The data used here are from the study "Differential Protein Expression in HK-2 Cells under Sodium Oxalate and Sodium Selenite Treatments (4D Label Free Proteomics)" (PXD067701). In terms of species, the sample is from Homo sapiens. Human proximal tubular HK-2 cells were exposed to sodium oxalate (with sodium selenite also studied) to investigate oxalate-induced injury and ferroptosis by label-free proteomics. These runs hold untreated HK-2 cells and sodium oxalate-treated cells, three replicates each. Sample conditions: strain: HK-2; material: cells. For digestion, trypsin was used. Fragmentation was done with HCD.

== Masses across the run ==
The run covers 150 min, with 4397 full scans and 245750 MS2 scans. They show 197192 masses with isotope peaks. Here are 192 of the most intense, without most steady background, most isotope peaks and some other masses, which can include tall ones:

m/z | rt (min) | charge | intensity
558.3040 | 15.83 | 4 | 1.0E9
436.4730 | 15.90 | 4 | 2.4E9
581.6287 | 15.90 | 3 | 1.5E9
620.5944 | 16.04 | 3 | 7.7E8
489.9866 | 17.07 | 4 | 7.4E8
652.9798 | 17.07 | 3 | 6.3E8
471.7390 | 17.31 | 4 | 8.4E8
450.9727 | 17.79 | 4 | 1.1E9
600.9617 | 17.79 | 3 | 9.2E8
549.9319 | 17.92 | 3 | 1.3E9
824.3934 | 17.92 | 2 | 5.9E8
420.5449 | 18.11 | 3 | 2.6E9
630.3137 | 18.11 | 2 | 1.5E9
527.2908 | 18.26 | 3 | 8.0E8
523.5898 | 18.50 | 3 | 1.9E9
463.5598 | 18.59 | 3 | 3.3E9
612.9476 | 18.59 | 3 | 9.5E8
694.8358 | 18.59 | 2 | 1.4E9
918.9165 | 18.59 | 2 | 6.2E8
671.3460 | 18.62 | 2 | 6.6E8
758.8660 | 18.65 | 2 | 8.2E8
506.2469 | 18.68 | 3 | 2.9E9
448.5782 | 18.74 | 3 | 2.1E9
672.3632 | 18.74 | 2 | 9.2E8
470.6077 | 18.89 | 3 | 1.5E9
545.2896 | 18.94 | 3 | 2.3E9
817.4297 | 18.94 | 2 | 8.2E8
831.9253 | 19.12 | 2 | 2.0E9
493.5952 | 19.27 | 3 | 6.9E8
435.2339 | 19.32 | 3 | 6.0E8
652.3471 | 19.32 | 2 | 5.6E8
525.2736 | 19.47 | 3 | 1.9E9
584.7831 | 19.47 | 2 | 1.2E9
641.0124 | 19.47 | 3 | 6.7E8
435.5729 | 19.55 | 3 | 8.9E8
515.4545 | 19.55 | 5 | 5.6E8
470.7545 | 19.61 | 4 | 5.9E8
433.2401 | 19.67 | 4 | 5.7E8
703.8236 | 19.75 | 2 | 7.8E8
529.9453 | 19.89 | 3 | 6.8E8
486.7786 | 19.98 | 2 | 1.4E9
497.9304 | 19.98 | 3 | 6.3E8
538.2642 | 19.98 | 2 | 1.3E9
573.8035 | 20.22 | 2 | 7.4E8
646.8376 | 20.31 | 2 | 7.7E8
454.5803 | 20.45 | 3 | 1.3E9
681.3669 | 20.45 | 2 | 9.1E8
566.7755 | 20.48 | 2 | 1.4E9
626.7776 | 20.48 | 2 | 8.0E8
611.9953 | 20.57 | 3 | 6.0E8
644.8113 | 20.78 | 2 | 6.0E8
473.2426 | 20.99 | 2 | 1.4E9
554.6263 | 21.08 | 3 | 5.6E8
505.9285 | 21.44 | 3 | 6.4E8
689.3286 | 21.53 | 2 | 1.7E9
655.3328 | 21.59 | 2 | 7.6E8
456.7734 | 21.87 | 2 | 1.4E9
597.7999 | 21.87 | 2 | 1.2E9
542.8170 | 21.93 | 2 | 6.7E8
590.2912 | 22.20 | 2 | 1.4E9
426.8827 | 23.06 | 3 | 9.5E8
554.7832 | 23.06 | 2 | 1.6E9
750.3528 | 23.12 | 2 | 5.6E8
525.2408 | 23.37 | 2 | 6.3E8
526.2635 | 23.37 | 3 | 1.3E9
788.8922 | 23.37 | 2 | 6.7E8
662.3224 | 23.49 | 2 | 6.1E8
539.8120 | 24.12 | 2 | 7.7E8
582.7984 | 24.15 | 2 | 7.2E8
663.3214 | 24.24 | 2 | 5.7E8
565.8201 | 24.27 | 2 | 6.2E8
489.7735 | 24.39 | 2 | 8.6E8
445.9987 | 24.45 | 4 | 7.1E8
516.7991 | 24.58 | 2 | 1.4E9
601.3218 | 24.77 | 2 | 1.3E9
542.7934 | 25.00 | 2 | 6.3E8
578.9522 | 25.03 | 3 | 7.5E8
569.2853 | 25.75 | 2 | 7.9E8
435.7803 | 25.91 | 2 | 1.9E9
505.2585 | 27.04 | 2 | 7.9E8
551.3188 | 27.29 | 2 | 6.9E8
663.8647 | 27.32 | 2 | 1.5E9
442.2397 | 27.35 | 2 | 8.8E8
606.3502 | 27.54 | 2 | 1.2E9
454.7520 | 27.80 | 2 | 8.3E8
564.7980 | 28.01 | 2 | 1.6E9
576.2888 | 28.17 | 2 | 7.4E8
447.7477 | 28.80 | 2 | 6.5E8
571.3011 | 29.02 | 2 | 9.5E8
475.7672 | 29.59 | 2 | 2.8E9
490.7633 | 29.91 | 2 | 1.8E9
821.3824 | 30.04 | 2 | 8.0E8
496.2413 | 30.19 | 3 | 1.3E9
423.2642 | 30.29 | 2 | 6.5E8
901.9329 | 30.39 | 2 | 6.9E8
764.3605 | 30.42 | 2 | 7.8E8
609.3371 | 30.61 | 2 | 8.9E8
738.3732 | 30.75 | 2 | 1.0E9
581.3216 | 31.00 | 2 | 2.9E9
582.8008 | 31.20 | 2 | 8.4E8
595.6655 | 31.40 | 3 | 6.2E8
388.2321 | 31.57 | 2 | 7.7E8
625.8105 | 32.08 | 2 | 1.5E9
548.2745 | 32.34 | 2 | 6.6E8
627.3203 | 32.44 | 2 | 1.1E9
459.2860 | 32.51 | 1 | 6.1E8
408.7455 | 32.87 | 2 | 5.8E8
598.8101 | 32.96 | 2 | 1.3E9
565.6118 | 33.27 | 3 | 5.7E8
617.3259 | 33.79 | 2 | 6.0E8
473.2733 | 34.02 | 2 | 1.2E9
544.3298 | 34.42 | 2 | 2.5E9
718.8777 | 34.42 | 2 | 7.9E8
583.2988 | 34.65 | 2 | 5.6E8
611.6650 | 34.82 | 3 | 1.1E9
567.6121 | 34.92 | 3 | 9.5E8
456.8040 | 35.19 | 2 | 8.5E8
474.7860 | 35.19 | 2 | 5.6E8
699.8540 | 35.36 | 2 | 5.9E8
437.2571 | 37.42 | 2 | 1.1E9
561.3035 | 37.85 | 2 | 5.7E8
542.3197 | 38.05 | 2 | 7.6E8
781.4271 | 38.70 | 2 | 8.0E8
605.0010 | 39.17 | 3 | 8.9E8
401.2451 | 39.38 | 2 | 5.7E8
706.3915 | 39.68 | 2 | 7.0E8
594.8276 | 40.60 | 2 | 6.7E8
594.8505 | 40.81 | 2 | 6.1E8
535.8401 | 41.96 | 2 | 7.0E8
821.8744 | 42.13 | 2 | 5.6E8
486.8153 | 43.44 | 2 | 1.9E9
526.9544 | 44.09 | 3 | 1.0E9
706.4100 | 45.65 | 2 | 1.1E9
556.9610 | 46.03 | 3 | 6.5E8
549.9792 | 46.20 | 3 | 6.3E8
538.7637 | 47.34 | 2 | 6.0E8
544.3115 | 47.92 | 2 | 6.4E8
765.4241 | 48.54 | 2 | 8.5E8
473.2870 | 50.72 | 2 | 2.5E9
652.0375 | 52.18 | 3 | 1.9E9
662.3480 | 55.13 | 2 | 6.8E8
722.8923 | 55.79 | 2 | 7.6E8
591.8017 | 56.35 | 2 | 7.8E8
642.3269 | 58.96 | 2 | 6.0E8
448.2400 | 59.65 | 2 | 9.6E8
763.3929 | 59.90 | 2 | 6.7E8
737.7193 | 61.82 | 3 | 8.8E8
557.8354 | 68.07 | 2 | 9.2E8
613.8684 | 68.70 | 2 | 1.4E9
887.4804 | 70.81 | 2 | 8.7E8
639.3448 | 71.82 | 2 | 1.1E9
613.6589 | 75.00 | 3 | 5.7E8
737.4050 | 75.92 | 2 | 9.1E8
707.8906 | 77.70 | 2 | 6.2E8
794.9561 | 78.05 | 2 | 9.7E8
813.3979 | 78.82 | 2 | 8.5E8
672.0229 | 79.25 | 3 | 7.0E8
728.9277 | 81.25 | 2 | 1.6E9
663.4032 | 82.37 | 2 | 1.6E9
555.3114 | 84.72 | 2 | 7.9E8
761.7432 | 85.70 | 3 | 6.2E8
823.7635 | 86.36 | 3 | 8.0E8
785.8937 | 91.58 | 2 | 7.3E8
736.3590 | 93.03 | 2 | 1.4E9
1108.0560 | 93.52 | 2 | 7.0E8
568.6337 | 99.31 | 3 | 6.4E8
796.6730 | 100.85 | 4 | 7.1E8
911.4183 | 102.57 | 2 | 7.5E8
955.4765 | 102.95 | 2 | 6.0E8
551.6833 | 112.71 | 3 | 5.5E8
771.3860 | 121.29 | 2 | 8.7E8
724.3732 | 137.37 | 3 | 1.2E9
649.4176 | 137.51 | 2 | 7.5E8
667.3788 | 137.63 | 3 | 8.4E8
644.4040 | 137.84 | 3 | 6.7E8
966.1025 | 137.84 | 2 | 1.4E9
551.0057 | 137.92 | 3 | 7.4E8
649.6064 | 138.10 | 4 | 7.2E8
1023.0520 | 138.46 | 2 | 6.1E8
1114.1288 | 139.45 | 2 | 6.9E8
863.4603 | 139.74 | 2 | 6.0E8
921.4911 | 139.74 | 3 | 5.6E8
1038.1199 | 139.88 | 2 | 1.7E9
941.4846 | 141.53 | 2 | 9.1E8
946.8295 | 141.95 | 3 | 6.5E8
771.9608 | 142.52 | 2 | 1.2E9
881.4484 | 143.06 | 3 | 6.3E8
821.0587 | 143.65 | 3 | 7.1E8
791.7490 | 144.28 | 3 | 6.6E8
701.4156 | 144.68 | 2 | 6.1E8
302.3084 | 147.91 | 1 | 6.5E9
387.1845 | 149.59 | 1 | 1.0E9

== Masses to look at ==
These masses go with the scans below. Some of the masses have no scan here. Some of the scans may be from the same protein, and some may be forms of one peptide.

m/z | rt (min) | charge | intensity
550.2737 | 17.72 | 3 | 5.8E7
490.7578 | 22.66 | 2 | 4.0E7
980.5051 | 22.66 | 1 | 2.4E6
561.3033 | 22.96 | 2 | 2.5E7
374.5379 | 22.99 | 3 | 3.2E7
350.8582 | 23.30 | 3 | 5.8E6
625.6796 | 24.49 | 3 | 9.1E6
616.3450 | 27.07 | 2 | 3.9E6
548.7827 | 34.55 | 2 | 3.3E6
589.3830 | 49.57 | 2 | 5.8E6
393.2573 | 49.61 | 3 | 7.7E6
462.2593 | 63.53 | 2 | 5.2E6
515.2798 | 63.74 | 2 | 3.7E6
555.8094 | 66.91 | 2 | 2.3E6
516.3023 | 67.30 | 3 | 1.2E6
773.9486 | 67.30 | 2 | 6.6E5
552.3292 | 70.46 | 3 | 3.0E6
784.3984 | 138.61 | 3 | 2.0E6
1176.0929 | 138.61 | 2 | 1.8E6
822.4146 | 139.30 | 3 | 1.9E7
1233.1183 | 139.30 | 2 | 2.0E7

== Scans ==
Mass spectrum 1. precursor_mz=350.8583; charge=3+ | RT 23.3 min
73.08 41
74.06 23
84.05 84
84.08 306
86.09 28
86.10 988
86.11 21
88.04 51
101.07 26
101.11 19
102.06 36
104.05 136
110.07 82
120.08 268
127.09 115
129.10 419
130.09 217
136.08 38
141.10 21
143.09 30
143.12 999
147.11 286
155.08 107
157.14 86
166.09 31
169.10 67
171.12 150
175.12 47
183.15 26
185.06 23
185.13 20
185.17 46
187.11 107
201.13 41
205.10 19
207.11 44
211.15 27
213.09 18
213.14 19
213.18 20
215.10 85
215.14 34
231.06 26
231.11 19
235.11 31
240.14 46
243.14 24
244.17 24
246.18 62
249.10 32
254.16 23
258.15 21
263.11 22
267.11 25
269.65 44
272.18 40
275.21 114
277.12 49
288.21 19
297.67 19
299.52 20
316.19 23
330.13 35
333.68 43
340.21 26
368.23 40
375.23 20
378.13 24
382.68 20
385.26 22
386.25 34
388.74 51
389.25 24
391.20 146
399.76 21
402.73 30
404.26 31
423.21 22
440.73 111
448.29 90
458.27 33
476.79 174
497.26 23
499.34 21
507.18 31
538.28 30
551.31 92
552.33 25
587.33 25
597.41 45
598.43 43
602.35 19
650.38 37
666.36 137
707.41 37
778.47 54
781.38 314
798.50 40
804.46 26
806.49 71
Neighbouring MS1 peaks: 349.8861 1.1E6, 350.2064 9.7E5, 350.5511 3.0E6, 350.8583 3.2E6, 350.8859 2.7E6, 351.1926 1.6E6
Candidates, best first:
* GLVDDFEKK (confident, 99%)
Source protein: ATP synthase peripheral stalk subunit d, mitochondrial (ATP5PD, O75947)
Peak identities: 74.06: y1++, 84.05: E-H2O immonium, 84.08: K-NH3 immonium, 86.10: L/I immonium, 88.04: D immonium, 101.11: K immonium, 102.06: E immonium, 120.08: F immonium, 129.10: y1-H2O, 130.09: y1-NH3, 143.12: a2, 147.11: y1, 171.12: b2, 187.11: int. VD-CO, 215.10: int. VD, 231.06: int. DD, 235.11: int. DF-CO, 240.14: int. EK-H2O, 258.15: int. EK, 263.11: int. DF, 275.21: y2, 277.12: int. FE, 330.13: int. VDD, 333.68: y5++, 382.68: y6-NH3++, 386.25: y3-H2O, 391.20: y6++, 404.26: y3, 440.73: y7++, 497.26: y8++, 507.18: int. DDFE, 551.31: y4, 666.36: y5, 781.38: y6

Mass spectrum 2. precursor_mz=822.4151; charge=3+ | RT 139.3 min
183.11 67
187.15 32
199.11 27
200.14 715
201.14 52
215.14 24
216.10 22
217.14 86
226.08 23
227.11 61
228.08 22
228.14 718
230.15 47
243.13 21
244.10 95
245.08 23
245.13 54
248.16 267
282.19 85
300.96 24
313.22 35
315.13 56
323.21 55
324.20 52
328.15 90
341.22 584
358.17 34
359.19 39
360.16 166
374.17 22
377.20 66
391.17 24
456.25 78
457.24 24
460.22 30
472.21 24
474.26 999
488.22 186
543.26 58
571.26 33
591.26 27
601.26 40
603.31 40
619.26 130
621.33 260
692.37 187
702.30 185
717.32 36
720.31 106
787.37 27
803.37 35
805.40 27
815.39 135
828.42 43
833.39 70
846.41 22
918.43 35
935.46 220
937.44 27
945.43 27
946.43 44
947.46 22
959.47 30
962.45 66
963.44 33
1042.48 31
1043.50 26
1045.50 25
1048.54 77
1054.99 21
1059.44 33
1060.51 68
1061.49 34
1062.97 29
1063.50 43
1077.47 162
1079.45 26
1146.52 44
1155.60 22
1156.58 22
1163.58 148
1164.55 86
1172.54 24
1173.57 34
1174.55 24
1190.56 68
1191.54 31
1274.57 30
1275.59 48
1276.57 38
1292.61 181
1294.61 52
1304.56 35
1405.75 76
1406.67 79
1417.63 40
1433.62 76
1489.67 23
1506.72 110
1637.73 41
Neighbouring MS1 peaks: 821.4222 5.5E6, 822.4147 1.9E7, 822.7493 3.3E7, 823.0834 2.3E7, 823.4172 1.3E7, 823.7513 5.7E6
Candidates, best first:
* NLIPFDQMTIEDLNEAFPETK (confident, 99%)
Source protein: ATP synthase peripheral stalk subunit d, mitochondrial (ATP5PD, O75947)
Peak identities: 187.15: int. TI-CO, 200.14: a2, 215.14: int. TI, 216.10: int. DQ-CO, 217.14: int. PF-CO, 228.14: b2, 230.15: y2-H2O, 243.13: int. IE, 244.10: int. DQ, 245.08: int. ED, 245.13: int. PF, 248.16: y2, 313.22: a3, 315.13: int. NEA, 323.21: b3-H2O, 324.20: b3-NH3, 328.15: int. PET, 341.22: b3, 358.17: int. IED, 359.19: y3-H2O, 360.16: int. PFD, 377.20: y3, 391.17: int. FDQ, 456.25: y4-H2O, 457.24: y4-NH3, 474.26: y4, 488.22: int. PFDQ, 603.31: y5-H2O, 619.26: int. PFDQM, 621.33: y5, 692.37: y6, 720.31: int. PFDQMT, 828.42: b7, 918.43: y8-NH3, 935.46: y8, 959.47: b8, 1043.50: b9-NH3, 1048.54: y9, 1060.51: b9, 1146.52: y10-NH3, 1155.60: b10-H2O, 1156.58: b10-NH3, 1163.58: y10, 1274.57: y11-H2O, 1275.59: y11-NH3, 1292.61: y11, 1506.72: y13

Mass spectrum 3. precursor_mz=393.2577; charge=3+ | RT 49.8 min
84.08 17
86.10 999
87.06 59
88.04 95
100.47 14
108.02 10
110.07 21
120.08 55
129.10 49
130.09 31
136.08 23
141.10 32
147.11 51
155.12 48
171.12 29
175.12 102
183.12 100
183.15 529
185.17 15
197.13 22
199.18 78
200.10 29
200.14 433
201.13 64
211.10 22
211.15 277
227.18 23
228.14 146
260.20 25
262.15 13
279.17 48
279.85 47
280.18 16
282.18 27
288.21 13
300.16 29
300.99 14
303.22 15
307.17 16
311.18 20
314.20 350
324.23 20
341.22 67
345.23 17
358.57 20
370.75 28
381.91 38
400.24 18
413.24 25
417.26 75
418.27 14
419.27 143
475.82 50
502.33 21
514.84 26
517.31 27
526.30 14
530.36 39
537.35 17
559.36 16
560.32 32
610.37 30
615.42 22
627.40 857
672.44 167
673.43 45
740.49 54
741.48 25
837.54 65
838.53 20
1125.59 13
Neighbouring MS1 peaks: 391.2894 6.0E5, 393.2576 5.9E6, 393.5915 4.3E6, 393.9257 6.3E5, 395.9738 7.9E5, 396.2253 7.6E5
Candidates, best first:
* VLQQIRVPPK (leaning, 75%)
* VQLQIRVPPK (doubtful, 5%)
* something unlisted (doubtful, 20%)
Source protein: Transmembrane and coiled-coil domains protein 1 (TMCC1, O94876), if the peptide is right
Peak identities for the first candidate: 84.08: K-NH3 immonium, 86.10: L/I immonium, 129.10: y1-H2O, 130.09: y1-NH3, 147.11: y1, 171.12: y3++, 185.17: a2, 279.85: y7+++, 341.22: b3, 419.27: b7++, 837.54: b7

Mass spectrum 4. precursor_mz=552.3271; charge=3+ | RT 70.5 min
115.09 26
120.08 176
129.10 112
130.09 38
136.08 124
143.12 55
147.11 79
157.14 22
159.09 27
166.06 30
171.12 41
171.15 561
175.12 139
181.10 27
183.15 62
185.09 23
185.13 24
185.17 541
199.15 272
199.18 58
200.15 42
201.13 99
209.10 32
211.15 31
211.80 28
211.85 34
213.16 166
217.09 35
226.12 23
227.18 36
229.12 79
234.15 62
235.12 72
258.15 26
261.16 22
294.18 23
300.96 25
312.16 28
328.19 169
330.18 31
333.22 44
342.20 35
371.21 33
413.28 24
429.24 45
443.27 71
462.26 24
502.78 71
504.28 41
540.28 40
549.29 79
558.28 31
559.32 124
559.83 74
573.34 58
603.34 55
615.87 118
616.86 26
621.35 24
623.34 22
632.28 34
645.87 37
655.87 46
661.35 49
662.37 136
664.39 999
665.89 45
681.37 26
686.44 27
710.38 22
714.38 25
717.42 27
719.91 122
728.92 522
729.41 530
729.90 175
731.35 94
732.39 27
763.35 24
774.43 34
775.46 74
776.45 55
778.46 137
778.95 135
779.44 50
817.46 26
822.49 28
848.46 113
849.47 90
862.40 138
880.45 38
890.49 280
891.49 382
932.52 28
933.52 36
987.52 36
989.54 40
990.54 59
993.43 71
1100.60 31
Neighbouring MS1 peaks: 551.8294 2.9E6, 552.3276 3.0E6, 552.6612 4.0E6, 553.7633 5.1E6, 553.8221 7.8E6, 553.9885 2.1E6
Candidates, best first:
* VVEPLLRPQWYVR (confident, 99%)
Source protein: Valine--tRNA ligase (VARS1, P26640)
Peak identities: 136.08: Y immonium, 159.09: W immonium, 171.15: a2, 175.12: y1, 199.15: b2, 328.19: b3, 502.78: y7++, 559.32: y8++, 615.87: y9++, 623.34: y4, 655.87: y10-NH3++, 664.39: y10++, 719.91: y11-H2O++, 728.92: y11++, 778.46: y12++, 848.46: y6, 987.52: y7-NH3, 1100.60: y8-NH3

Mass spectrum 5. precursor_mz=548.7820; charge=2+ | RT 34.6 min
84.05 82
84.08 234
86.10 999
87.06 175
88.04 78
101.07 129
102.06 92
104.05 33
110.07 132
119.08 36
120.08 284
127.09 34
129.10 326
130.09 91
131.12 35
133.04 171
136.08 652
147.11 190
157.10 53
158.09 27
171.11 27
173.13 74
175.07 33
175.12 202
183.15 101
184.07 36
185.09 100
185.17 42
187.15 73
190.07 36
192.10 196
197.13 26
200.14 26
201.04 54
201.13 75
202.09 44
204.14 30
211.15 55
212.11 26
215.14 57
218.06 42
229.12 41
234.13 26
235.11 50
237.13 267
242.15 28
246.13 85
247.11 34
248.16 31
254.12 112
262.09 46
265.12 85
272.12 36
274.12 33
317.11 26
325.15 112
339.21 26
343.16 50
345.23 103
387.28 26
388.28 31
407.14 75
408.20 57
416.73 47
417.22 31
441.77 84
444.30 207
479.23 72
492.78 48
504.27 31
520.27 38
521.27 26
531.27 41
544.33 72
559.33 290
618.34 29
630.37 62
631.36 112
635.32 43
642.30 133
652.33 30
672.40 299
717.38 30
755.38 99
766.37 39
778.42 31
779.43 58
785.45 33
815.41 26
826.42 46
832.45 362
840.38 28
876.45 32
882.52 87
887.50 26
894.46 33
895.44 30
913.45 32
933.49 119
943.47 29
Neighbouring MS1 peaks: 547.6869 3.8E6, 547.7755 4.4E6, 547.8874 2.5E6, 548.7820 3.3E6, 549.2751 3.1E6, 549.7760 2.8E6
Candidates, best first:
* YTC[Carbamidomethyl]LDVGLR (confident, 99%)
Source protein: Valine--tRNA ligase (VARS1, P26640)
Peak identities: 86.10: L/I immonium, 88.04: D immonium, 129.10: int. VG-CO, 133.04: C(cam) immonium, 136.08: Y immonium, 157.10: int. VG, 158.09: y1-NH3, 171.11: int. GL, 175.12: y1, 201.13: int. LD-CO, 229.12: int. LD, 237.13: a2, 246.13: int. C[Carbamidomethyl]L-CO, 247.11: b2-H2O, 262.09: int. TC[Carbamidomethyl], 265.12: b2, 272.12: int. DVG, 274.12: int. C[Carbamidomethyl]L, 345.23: y3, 407.14: b3-H2O, 416.73: y7++, 444.30: y4, 559.33: y5, 832.45: y7, 933.49: y8

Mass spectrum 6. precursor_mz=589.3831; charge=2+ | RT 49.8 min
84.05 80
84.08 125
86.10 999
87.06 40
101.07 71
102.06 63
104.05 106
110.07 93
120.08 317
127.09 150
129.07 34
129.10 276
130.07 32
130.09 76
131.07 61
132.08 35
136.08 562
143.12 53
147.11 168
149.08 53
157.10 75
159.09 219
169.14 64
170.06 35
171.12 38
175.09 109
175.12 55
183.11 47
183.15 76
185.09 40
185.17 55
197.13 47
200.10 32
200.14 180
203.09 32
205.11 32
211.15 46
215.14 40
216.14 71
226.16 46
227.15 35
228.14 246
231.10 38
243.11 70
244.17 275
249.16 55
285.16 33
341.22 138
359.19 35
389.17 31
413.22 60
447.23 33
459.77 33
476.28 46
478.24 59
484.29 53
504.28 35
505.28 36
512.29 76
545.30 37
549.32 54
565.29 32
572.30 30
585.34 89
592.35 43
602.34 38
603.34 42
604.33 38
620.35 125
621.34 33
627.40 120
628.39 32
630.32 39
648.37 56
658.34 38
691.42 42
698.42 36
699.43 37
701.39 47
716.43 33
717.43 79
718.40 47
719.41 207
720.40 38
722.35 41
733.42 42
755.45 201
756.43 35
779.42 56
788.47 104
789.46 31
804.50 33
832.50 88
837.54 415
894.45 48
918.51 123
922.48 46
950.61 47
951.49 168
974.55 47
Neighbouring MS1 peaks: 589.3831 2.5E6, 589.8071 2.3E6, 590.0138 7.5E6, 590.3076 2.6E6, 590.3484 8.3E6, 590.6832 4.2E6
Candidates, best first:
* VLQQIRVPPK (leaning, 70%)
* something unlisted (doubtful, 30%)
Source protein: Transmembrane and coiled-coil domains protein 1 (TMCC1, O94876), if the peptide is right
Peak identities: 84.05: Q-NH3 immonium, 84.08: K-NH3 immonium, 86.10: L/I immonium, 101.07: Q immonium, 129.10: y1-H2O, 130.09: y1-NH3, 185.17: a2, 244.17: y2, 341.22: b3, 837.54: b7

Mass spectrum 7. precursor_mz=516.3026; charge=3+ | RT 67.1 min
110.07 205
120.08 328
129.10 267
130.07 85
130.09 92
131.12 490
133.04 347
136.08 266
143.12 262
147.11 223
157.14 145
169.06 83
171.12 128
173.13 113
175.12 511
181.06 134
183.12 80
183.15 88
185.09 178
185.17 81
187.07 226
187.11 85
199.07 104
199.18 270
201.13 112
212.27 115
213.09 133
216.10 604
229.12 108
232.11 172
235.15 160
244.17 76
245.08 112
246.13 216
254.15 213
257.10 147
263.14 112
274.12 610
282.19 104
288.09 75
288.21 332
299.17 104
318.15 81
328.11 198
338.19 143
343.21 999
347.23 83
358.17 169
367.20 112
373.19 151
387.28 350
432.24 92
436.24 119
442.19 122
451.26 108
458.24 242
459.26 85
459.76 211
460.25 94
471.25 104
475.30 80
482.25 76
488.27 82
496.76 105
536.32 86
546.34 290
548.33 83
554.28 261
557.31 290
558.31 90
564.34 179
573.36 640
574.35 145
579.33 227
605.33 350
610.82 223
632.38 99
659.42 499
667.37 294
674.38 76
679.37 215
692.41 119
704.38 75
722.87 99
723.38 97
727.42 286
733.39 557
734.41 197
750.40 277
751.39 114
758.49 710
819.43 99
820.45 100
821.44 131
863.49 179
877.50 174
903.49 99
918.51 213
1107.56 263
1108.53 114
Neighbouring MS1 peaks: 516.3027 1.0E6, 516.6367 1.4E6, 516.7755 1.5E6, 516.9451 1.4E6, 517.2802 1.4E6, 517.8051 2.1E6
Candidates, best first:
* SIHLQLQGLVDPAR (confident, 99%)
Source protein: Valine--tRNA ligase (VARS1, P26640)
Peak identities: 110.07: H immonium, 173.13: a2, 175.12: y1, 183.12: b2-H2O, 201.13: b2, 338.19: b3, 343.21: y3, 451.26: b4, 458.24: y4, 536.32: b10-H2O++, 557.31: y5, 579.33: b5, 692.41: b6, 727.42: y7, 877.50: b8

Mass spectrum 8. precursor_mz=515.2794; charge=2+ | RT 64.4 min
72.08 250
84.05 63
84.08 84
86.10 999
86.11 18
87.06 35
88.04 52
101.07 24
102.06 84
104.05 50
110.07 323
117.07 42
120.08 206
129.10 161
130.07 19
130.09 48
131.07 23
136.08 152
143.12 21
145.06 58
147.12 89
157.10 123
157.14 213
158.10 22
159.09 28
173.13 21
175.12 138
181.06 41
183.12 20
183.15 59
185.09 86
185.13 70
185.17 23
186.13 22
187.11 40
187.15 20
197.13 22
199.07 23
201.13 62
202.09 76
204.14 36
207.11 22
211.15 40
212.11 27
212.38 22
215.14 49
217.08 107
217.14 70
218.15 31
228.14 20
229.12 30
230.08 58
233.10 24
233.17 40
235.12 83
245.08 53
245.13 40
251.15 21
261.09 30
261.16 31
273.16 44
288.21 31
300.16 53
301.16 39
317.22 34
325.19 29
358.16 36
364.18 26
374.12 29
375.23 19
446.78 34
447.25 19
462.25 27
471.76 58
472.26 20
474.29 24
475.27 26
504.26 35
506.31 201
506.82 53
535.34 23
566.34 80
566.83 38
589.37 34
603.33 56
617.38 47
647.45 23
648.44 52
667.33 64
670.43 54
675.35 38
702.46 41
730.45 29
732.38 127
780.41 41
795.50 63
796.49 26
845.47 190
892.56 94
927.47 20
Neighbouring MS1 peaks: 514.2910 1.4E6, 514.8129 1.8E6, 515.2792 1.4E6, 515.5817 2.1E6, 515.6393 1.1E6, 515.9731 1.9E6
Candidates, best first:
* SPLEEWLR (fairly confident, 95%)
Source protein: Valine--tRNA ligase (VARS1, P26640)
Peak identities: 84.05: E-H2O immonium, 86.10: L/I immonium, 102.06: E immonium, 157.10: a2, 158.10: y1-NH3, 159.09: W immonium, 175.12: y1, 185.09: b2, 288.21: y2, 471.76: y7++, 474.29: y3, 603.33: y4, 732.38: y5, 845.47: y6

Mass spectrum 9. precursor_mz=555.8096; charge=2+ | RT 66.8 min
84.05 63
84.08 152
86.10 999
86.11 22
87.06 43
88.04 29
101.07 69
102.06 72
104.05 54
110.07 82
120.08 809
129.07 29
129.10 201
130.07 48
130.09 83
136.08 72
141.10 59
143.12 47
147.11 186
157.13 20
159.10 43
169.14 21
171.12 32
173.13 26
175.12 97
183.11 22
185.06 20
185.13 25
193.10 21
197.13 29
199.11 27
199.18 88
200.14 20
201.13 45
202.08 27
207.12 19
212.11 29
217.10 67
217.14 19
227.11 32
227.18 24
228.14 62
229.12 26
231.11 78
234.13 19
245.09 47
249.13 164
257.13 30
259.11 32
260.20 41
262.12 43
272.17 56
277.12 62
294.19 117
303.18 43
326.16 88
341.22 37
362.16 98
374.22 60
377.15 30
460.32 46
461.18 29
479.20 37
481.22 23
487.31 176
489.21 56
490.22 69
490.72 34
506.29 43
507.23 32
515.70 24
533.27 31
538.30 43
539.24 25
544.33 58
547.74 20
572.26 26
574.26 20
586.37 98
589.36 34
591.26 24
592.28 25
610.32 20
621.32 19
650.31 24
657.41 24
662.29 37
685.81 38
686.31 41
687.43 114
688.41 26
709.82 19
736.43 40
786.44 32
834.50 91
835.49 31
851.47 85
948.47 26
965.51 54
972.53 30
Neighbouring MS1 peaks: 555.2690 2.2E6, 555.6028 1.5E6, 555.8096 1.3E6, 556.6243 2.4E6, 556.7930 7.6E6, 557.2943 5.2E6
Candidates, best first:
* EFFTVLAQR (fairly confident, 85%)
* something unlisted (doubtful, 15%)
Source protein: Guanine nucleotide-binding protein-like 3 (GNL3, Q9BVP2)
Peak identities: 84.05: E-H2O immonium, 86.10: L/I immonium, 101.07: Q immonium, 102.06: a1, 120.08: F immonium, 157.13: int. LA-CO, 173.13: int. TV-CO, 175.12: y1, 183.11: int. TV-H2O, 185.13: int. LA, 201.13: int. TV, 249.13: a2, 259.11: b2-H2O, 277.12: b2, 303.18: y2, 374.22: y3, 487.31: y4, 507.23: b4-H2O, 586.37: y5, 687.43: y6, 834.50: y7

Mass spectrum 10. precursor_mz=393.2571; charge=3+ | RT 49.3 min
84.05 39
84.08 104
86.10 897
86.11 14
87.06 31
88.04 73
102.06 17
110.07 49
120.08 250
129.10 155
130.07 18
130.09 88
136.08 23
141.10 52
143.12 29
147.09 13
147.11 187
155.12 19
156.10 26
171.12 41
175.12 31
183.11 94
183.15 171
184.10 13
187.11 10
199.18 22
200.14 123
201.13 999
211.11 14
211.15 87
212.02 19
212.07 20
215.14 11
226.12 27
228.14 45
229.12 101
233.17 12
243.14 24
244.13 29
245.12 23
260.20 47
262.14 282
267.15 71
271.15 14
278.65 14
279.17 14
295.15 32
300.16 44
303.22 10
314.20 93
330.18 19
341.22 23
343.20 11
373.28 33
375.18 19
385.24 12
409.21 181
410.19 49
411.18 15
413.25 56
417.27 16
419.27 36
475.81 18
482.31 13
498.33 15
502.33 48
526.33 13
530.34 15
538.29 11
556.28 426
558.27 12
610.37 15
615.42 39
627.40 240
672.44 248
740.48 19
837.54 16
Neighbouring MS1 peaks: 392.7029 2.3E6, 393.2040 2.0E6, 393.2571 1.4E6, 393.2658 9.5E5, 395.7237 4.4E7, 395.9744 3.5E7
Candidates, best first:
* VLQQIRVPPK (leaning, 65%)
* something unlisted (doubtful, 35%)
Source protein: Transmembrane and coiled-coil domains protein 1 (TMCC1, O94876), if the peptide is right
Peak identities: 84.05: Q-NH3 immonium, 84.08: K-NH3 immonium, 86.10: L/I immonium, 129.10: y1-H2O, 130.09: y1-NH3, 147.11: y1, 171.12: y3++, 341.22: b3, 419.27: b7++, 837.54: b7

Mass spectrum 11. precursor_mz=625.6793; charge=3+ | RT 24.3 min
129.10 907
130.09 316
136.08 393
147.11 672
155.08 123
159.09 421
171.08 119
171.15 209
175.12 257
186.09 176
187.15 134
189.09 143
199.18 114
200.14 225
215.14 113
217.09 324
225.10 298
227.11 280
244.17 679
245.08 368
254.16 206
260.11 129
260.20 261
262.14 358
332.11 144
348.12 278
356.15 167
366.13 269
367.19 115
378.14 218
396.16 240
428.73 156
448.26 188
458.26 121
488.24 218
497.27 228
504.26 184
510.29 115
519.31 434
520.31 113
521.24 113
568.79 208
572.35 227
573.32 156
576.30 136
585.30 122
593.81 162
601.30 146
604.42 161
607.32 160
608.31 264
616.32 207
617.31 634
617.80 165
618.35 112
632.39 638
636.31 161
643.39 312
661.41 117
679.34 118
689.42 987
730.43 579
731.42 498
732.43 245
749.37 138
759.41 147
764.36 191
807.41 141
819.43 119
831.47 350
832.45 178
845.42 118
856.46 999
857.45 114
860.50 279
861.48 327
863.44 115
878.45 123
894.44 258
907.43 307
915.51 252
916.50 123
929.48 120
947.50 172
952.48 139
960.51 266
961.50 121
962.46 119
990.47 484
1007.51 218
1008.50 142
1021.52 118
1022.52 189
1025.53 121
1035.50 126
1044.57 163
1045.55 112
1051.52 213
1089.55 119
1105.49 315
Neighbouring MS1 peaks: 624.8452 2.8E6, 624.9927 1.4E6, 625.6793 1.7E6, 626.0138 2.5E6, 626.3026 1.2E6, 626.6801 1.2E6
Candidates, best first:
* RPPPALGPEETSASAGLPK (confident, 99%)
Source protein: Protein SET (SET, Q01105)
Peak identities: 129.10: y1-H2O, 130.09: y1-NH3, 147.11: y1, 244.17: y2, 254.16: b2, 356.15: int. PEE, 448.26: b4, 458.26: b9++, 519.31: b5, 572.35: y6, 573.32: b11++, 585.30: y12-NH3++, 593.81: y12++, 608.31: b12-NH3++, 632.39: b6, 643.39: y7, 689.42: b7, 730.43: y8, 807.41: b17-H2O++, 831.47: y9, 856.46: b18-NH3++, 915.51: b9, 960.51: y10, 1044.57: b10, 1089.55: y11

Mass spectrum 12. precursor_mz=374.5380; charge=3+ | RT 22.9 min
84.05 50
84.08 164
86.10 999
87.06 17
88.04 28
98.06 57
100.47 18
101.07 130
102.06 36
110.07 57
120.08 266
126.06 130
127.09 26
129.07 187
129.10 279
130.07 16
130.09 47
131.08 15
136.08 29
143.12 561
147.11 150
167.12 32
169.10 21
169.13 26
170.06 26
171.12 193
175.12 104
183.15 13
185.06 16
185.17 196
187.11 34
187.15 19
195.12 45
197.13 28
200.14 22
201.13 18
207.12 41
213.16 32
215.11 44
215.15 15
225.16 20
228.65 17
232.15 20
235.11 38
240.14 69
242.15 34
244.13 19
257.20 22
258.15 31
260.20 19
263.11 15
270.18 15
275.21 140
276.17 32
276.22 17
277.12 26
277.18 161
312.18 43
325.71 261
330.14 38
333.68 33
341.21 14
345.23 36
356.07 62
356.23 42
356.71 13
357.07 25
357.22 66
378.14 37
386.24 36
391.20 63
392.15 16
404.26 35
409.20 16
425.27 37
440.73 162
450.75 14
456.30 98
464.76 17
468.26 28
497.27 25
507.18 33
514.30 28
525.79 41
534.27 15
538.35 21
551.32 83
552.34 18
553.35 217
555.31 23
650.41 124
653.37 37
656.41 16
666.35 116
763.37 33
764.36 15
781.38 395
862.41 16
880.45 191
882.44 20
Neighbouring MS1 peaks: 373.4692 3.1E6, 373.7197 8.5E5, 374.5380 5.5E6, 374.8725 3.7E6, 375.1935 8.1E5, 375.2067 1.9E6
Relative to scan 1, this peptide measures about 71.04 Da heavier. The peaks in common include that scan's y3, y4, y5, y5++, y6, y6++, y7++ and y8++. Moved by the same mass: scan 1's b2 to 242.15 (b3 here).
Candidates, best first:
* AGLVDDFEKK (confident, 99%)
Source protein: ATP synthase peripheral stalk subunit d, mitochondrial (ATP5PD, O75947)
Peak identities: 84.05: E-H2O immonium, 84.08: K-NH3 immonium, 86.10: L/I immonium, 88.04: D immonium, 101.07: a2, 102.06: E immonium, 120.08: F immonium, 129.07: b2, 129.10: y1-H2O, 130.09: y1-NH3, 143.12: int. GL-CO, 147.11: y1, 171.12: int. GL, 185.17: int. LV-CO, 187.11: int. VD-CO, 213.16: int. LV, 215.11: int. VD, 235.11: int. DF-CO, 242.15: b3, 258.15: int. EK, 263.11: int. DF, 270.18: int. GLV, 275.21: y2, 276.17: y4++, 330.14: int. VDD, 333.68: y5++, 378.14: int. DDF, 386.24: y3-H2O, 391.20: y6++, 392.15: int. DFE, 404.26: y3, 440.73: y7++, 497.27: y8++, 507.18: int. DDFE, 525.79: y9++, 551.32: y4, 666.35: y5, 763.37: y6-H2O, 764.36: y6-NH3, 781.38: y6, 880.45: y7

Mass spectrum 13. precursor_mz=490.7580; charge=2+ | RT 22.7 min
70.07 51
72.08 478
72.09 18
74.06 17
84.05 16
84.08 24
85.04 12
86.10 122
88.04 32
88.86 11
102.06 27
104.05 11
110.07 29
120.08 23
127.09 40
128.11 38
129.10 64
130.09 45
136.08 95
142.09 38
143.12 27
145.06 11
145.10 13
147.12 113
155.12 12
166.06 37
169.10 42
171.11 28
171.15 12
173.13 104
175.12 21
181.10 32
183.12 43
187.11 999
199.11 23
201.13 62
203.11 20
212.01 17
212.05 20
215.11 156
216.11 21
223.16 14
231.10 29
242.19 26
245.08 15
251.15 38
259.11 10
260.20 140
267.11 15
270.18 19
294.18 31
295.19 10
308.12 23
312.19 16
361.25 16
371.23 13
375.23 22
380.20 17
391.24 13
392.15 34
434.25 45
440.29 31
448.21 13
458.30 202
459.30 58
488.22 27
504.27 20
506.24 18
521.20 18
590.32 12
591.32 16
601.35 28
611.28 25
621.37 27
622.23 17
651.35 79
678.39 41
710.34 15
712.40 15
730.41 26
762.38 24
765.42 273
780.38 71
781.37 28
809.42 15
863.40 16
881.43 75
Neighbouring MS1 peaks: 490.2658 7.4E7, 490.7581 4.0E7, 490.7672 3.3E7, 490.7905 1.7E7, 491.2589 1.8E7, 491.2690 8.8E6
Candidates, best first:
* VTEFEDIK (confident, 99%)
Source protein: Protein SET (SET, Q01105) (or a close relative)
Peak identities: 72.08: V immonium, 74.06: T immonium, 84.05: E-H2O immonium, 84.08: K-NH3 immonium, 86.10: L/I immonium, 88.04: D immonium, 102.06: E immonium, 120.08: F immonium, 129.10: y1-H2O, 130.09: y1-NH3, 147.12: y1, 173.13: a2, 183.12: b2-H2O, 201.13: b2, 242.19: y2-H2O, 260.20: y2, 375.23: y3, 392.15: int. FED, 504.27: y4, 521.20: int. EFED, 651.35: y5, 762.38: y6-H2O, 780.38: y6, 881.43: y7

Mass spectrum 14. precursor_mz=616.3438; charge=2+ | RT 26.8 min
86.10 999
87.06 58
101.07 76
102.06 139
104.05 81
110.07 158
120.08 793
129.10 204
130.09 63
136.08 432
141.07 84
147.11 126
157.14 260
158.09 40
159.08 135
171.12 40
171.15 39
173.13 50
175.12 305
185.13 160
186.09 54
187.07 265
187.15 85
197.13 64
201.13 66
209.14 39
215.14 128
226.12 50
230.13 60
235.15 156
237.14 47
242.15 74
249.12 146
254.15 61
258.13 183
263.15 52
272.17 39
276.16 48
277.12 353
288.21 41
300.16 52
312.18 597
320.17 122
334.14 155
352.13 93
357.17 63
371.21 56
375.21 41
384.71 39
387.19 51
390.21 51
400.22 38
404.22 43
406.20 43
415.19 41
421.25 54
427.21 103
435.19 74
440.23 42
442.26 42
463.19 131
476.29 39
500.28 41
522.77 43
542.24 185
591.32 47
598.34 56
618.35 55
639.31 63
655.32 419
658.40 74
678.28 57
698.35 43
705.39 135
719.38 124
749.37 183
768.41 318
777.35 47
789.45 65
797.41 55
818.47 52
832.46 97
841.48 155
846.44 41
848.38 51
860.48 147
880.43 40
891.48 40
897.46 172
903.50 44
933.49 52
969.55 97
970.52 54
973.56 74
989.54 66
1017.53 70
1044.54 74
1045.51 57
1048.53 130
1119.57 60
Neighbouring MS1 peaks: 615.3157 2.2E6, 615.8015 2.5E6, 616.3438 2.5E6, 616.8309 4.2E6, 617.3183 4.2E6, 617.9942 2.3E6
Candidates, best first:
* LTNAIQDSLTR (fairly confident, 85%)
* something unlisted (doubtful, 15%)
Source protein: Valine--tRNA ligase (VARS1, P26640)
Peak identities: 86.10: L/I immonium, 87.06: N immonium, 101.07: Q immonium, 158.09: y1-NH3, 175.12: y1, 187.15: a2, 197.13: b2-H2O, 215.14: b2, 276.16: y2, 400.22: b4, 476.29: y4, 591.32: y5, 719.38: y6, 832.46: y7, 903.50: y8, 1017.53: y9

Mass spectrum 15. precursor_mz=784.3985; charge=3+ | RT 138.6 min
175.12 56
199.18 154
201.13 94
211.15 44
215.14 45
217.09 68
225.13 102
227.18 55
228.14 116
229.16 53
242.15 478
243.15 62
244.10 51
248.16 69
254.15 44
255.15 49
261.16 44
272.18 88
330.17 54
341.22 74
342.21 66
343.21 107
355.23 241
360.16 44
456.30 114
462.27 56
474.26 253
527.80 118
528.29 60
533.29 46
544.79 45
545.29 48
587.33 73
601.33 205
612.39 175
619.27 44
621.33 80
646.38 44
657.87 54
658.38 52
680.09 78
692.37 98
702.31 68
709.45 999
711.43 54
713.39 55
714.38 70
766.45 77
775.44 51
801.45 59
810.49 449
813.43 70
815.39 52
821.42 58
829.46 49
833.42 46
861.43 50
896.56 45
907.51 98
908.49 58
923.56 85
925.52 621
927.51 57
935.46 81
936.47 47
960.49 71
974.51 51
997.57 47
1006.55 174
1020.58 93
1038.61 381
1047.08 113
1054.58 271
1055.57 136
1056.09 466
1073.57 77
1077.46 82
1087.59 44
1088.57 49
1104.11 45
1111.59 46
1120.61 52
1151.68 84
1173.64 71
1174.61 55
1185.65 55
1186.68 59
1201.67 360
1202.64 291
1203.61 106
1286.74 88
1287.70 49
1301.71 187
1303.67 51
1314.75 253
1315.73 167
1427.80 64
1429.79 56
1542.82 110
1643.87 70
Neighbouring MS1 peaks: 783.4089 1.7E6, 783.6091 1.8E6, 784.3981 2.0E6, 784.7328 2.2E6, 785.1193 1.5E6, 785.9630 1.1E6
Against scan 2, this peptide measures about 114.05 Da lighter. Shared peaks include that scan's y2, y4, y5, y6 and y8. Moved by the same mass: that scan's b3 to 227.18 (b2 here).
Candidates, best first:
* LIPFDQMTIEDLNEAFPETK (fairly confident, 90%)
Source protein: ATP synthase peripheral stalk subunit d, mitochondrial (ATP5PD, O75947)
Peak identities: 199.18: a2, 227.18: b2, 248.16: y2, 474.26: y4, 621.33: y5, 692.37: y6, 821.42: y7, 935.46: y8

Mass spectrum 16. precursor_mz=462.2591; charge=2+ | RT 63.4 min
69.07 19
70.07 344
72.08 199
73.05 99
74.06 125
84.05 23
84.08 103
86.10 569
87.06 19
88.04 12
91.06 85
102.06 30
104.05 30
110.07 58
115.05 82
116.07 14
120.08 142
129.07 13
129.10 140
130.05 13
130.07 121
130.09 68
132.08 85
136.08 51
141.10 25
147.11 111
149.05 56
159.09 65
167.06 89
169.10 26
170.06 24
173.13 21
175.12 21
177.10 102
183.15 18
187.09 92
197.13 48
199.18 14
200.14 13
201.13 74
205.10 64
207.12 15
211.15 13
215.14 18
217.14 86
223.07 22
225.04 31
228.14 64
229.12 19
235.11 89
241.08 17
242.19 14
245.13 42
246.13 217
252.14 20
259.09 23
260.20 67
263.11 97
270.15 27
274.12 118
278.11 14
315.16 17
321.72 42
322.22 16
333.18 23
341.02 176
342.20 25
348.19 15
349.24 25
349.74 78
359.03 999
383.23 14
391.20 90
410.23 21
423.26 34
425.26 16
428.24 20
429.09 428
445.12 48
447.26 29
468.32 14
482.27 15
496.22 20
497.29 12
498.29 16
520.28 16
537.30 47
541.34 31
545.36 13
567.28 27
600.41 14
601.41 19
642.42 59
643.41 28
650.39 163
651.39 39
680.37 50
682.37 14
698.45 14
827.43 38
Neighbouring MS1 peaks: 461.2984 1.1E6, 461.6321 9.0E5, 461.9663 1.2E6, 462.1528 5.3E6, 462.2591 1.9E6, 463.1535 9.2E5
Candidates, best first:
* SWLNYLK (leaning, 80%)
* something unlisted (doubtful, 20%)
Source protein: Guanine nucleotide-binding protein-like 3 (GNL3, Q9BVP2), if the peptide is right
Peak identities: 84.08: K-NH3 immonium, 86.10: L/I immonium, 87.06: N immonium, 129.10: y1-H2O, 130.09: y1-NH3, 136.08: Y immonium, 147.11: y1, 159.09: W immonium, 246.13: a2, 260.20: y2, 274.12: b2, 391.20: int. LNY, 410.23: y6-NH3++, 423.26: y3, 520.28: y4-NH3, 537.30: y4, 650.39: y5

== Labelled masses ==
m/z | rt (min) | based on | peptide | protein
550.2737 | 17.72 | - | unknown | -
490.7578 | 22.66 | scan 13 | VTEFEDIK | SET (or a close relative)
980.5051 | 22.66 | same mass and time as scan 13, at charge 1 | VTEFEDIK | SET (or a close relative)
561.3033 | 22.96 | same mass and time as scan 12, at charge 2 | AGLVDDFEKK | ATP5PD
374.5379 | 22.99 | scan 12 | AGLVDDFEKK | ATP5PD
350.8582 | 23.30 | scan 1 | GLVDDFEKK | ATP5PD
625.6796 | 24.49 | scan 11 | RPPPALGPEETSASAGLPK | SET
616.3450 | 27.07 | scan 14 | LTNAIQDSLTR | VARS1
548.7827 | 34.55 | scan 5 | YTC[Carbamidomethyl]LDVGLR | VARS1
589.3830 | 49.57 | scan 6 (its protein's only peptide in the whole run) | VLQQIRVPPK (uncertain) | TMCC1, if the peptide is right (rests on one peptide)
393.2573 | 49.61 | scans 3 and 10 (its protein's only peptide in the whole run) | VLQQIRVPPK (uncertain) | TMCC1, if the peptide is right (rests on one peptide)
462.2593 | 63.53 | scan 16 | SWLNYLK (uncertain) | GNL3, if the peptide is right
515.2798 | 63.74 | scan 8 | SPLEEWLR | VARS1
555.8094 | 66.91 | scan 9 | EFFTVLAQR | GNL3
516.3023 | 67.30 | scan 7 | SIHLQLQGLVDPAR | VARS1
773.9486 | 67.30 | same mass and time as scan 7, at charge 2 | SIHLQLQGLVDPAR | VARS1
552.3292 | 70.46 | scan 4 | VVEPLLRPQWYVR | VARS1
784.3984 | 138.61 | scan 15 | LIPFDQMTIEDLNEAFPETK | ATP5PD
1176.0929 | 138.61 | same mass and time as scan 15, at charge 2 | LIPFDQMTIEDLNEAFPETK | ATP5PD
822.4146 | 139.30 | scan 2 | NLIPFDQMTIEDLNEAFPETK | ATP5PD
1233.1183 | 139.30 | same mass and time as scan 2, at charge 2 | NLIPFDQMTIEDLNEAFPETK | ATP5PD

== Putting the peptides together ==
- Scans 1, 2, 12 and 15: 4 peptides of ATP synthase peripheral stalk subunit d, mitochondrial (ATP5PD, O75947). These scans cover residues 64-73 and 124-144 of its 161 residues.
- Scans 4, 5, 7, 8 and 14: 5 peptides of Valine--tRNA ligase (VARS1, P26640). These scans cover residues 140-147, 356-366, 669-681, 1050-1058 and 1186-1199 of its 1264 residues.
- Scans 11 and 13: 2 peptides of Protein SET (SET, Q01105). These scans cover residues 17-35 and 125-132 of its 290 residues. 1 of the peptides could also come from a close relative.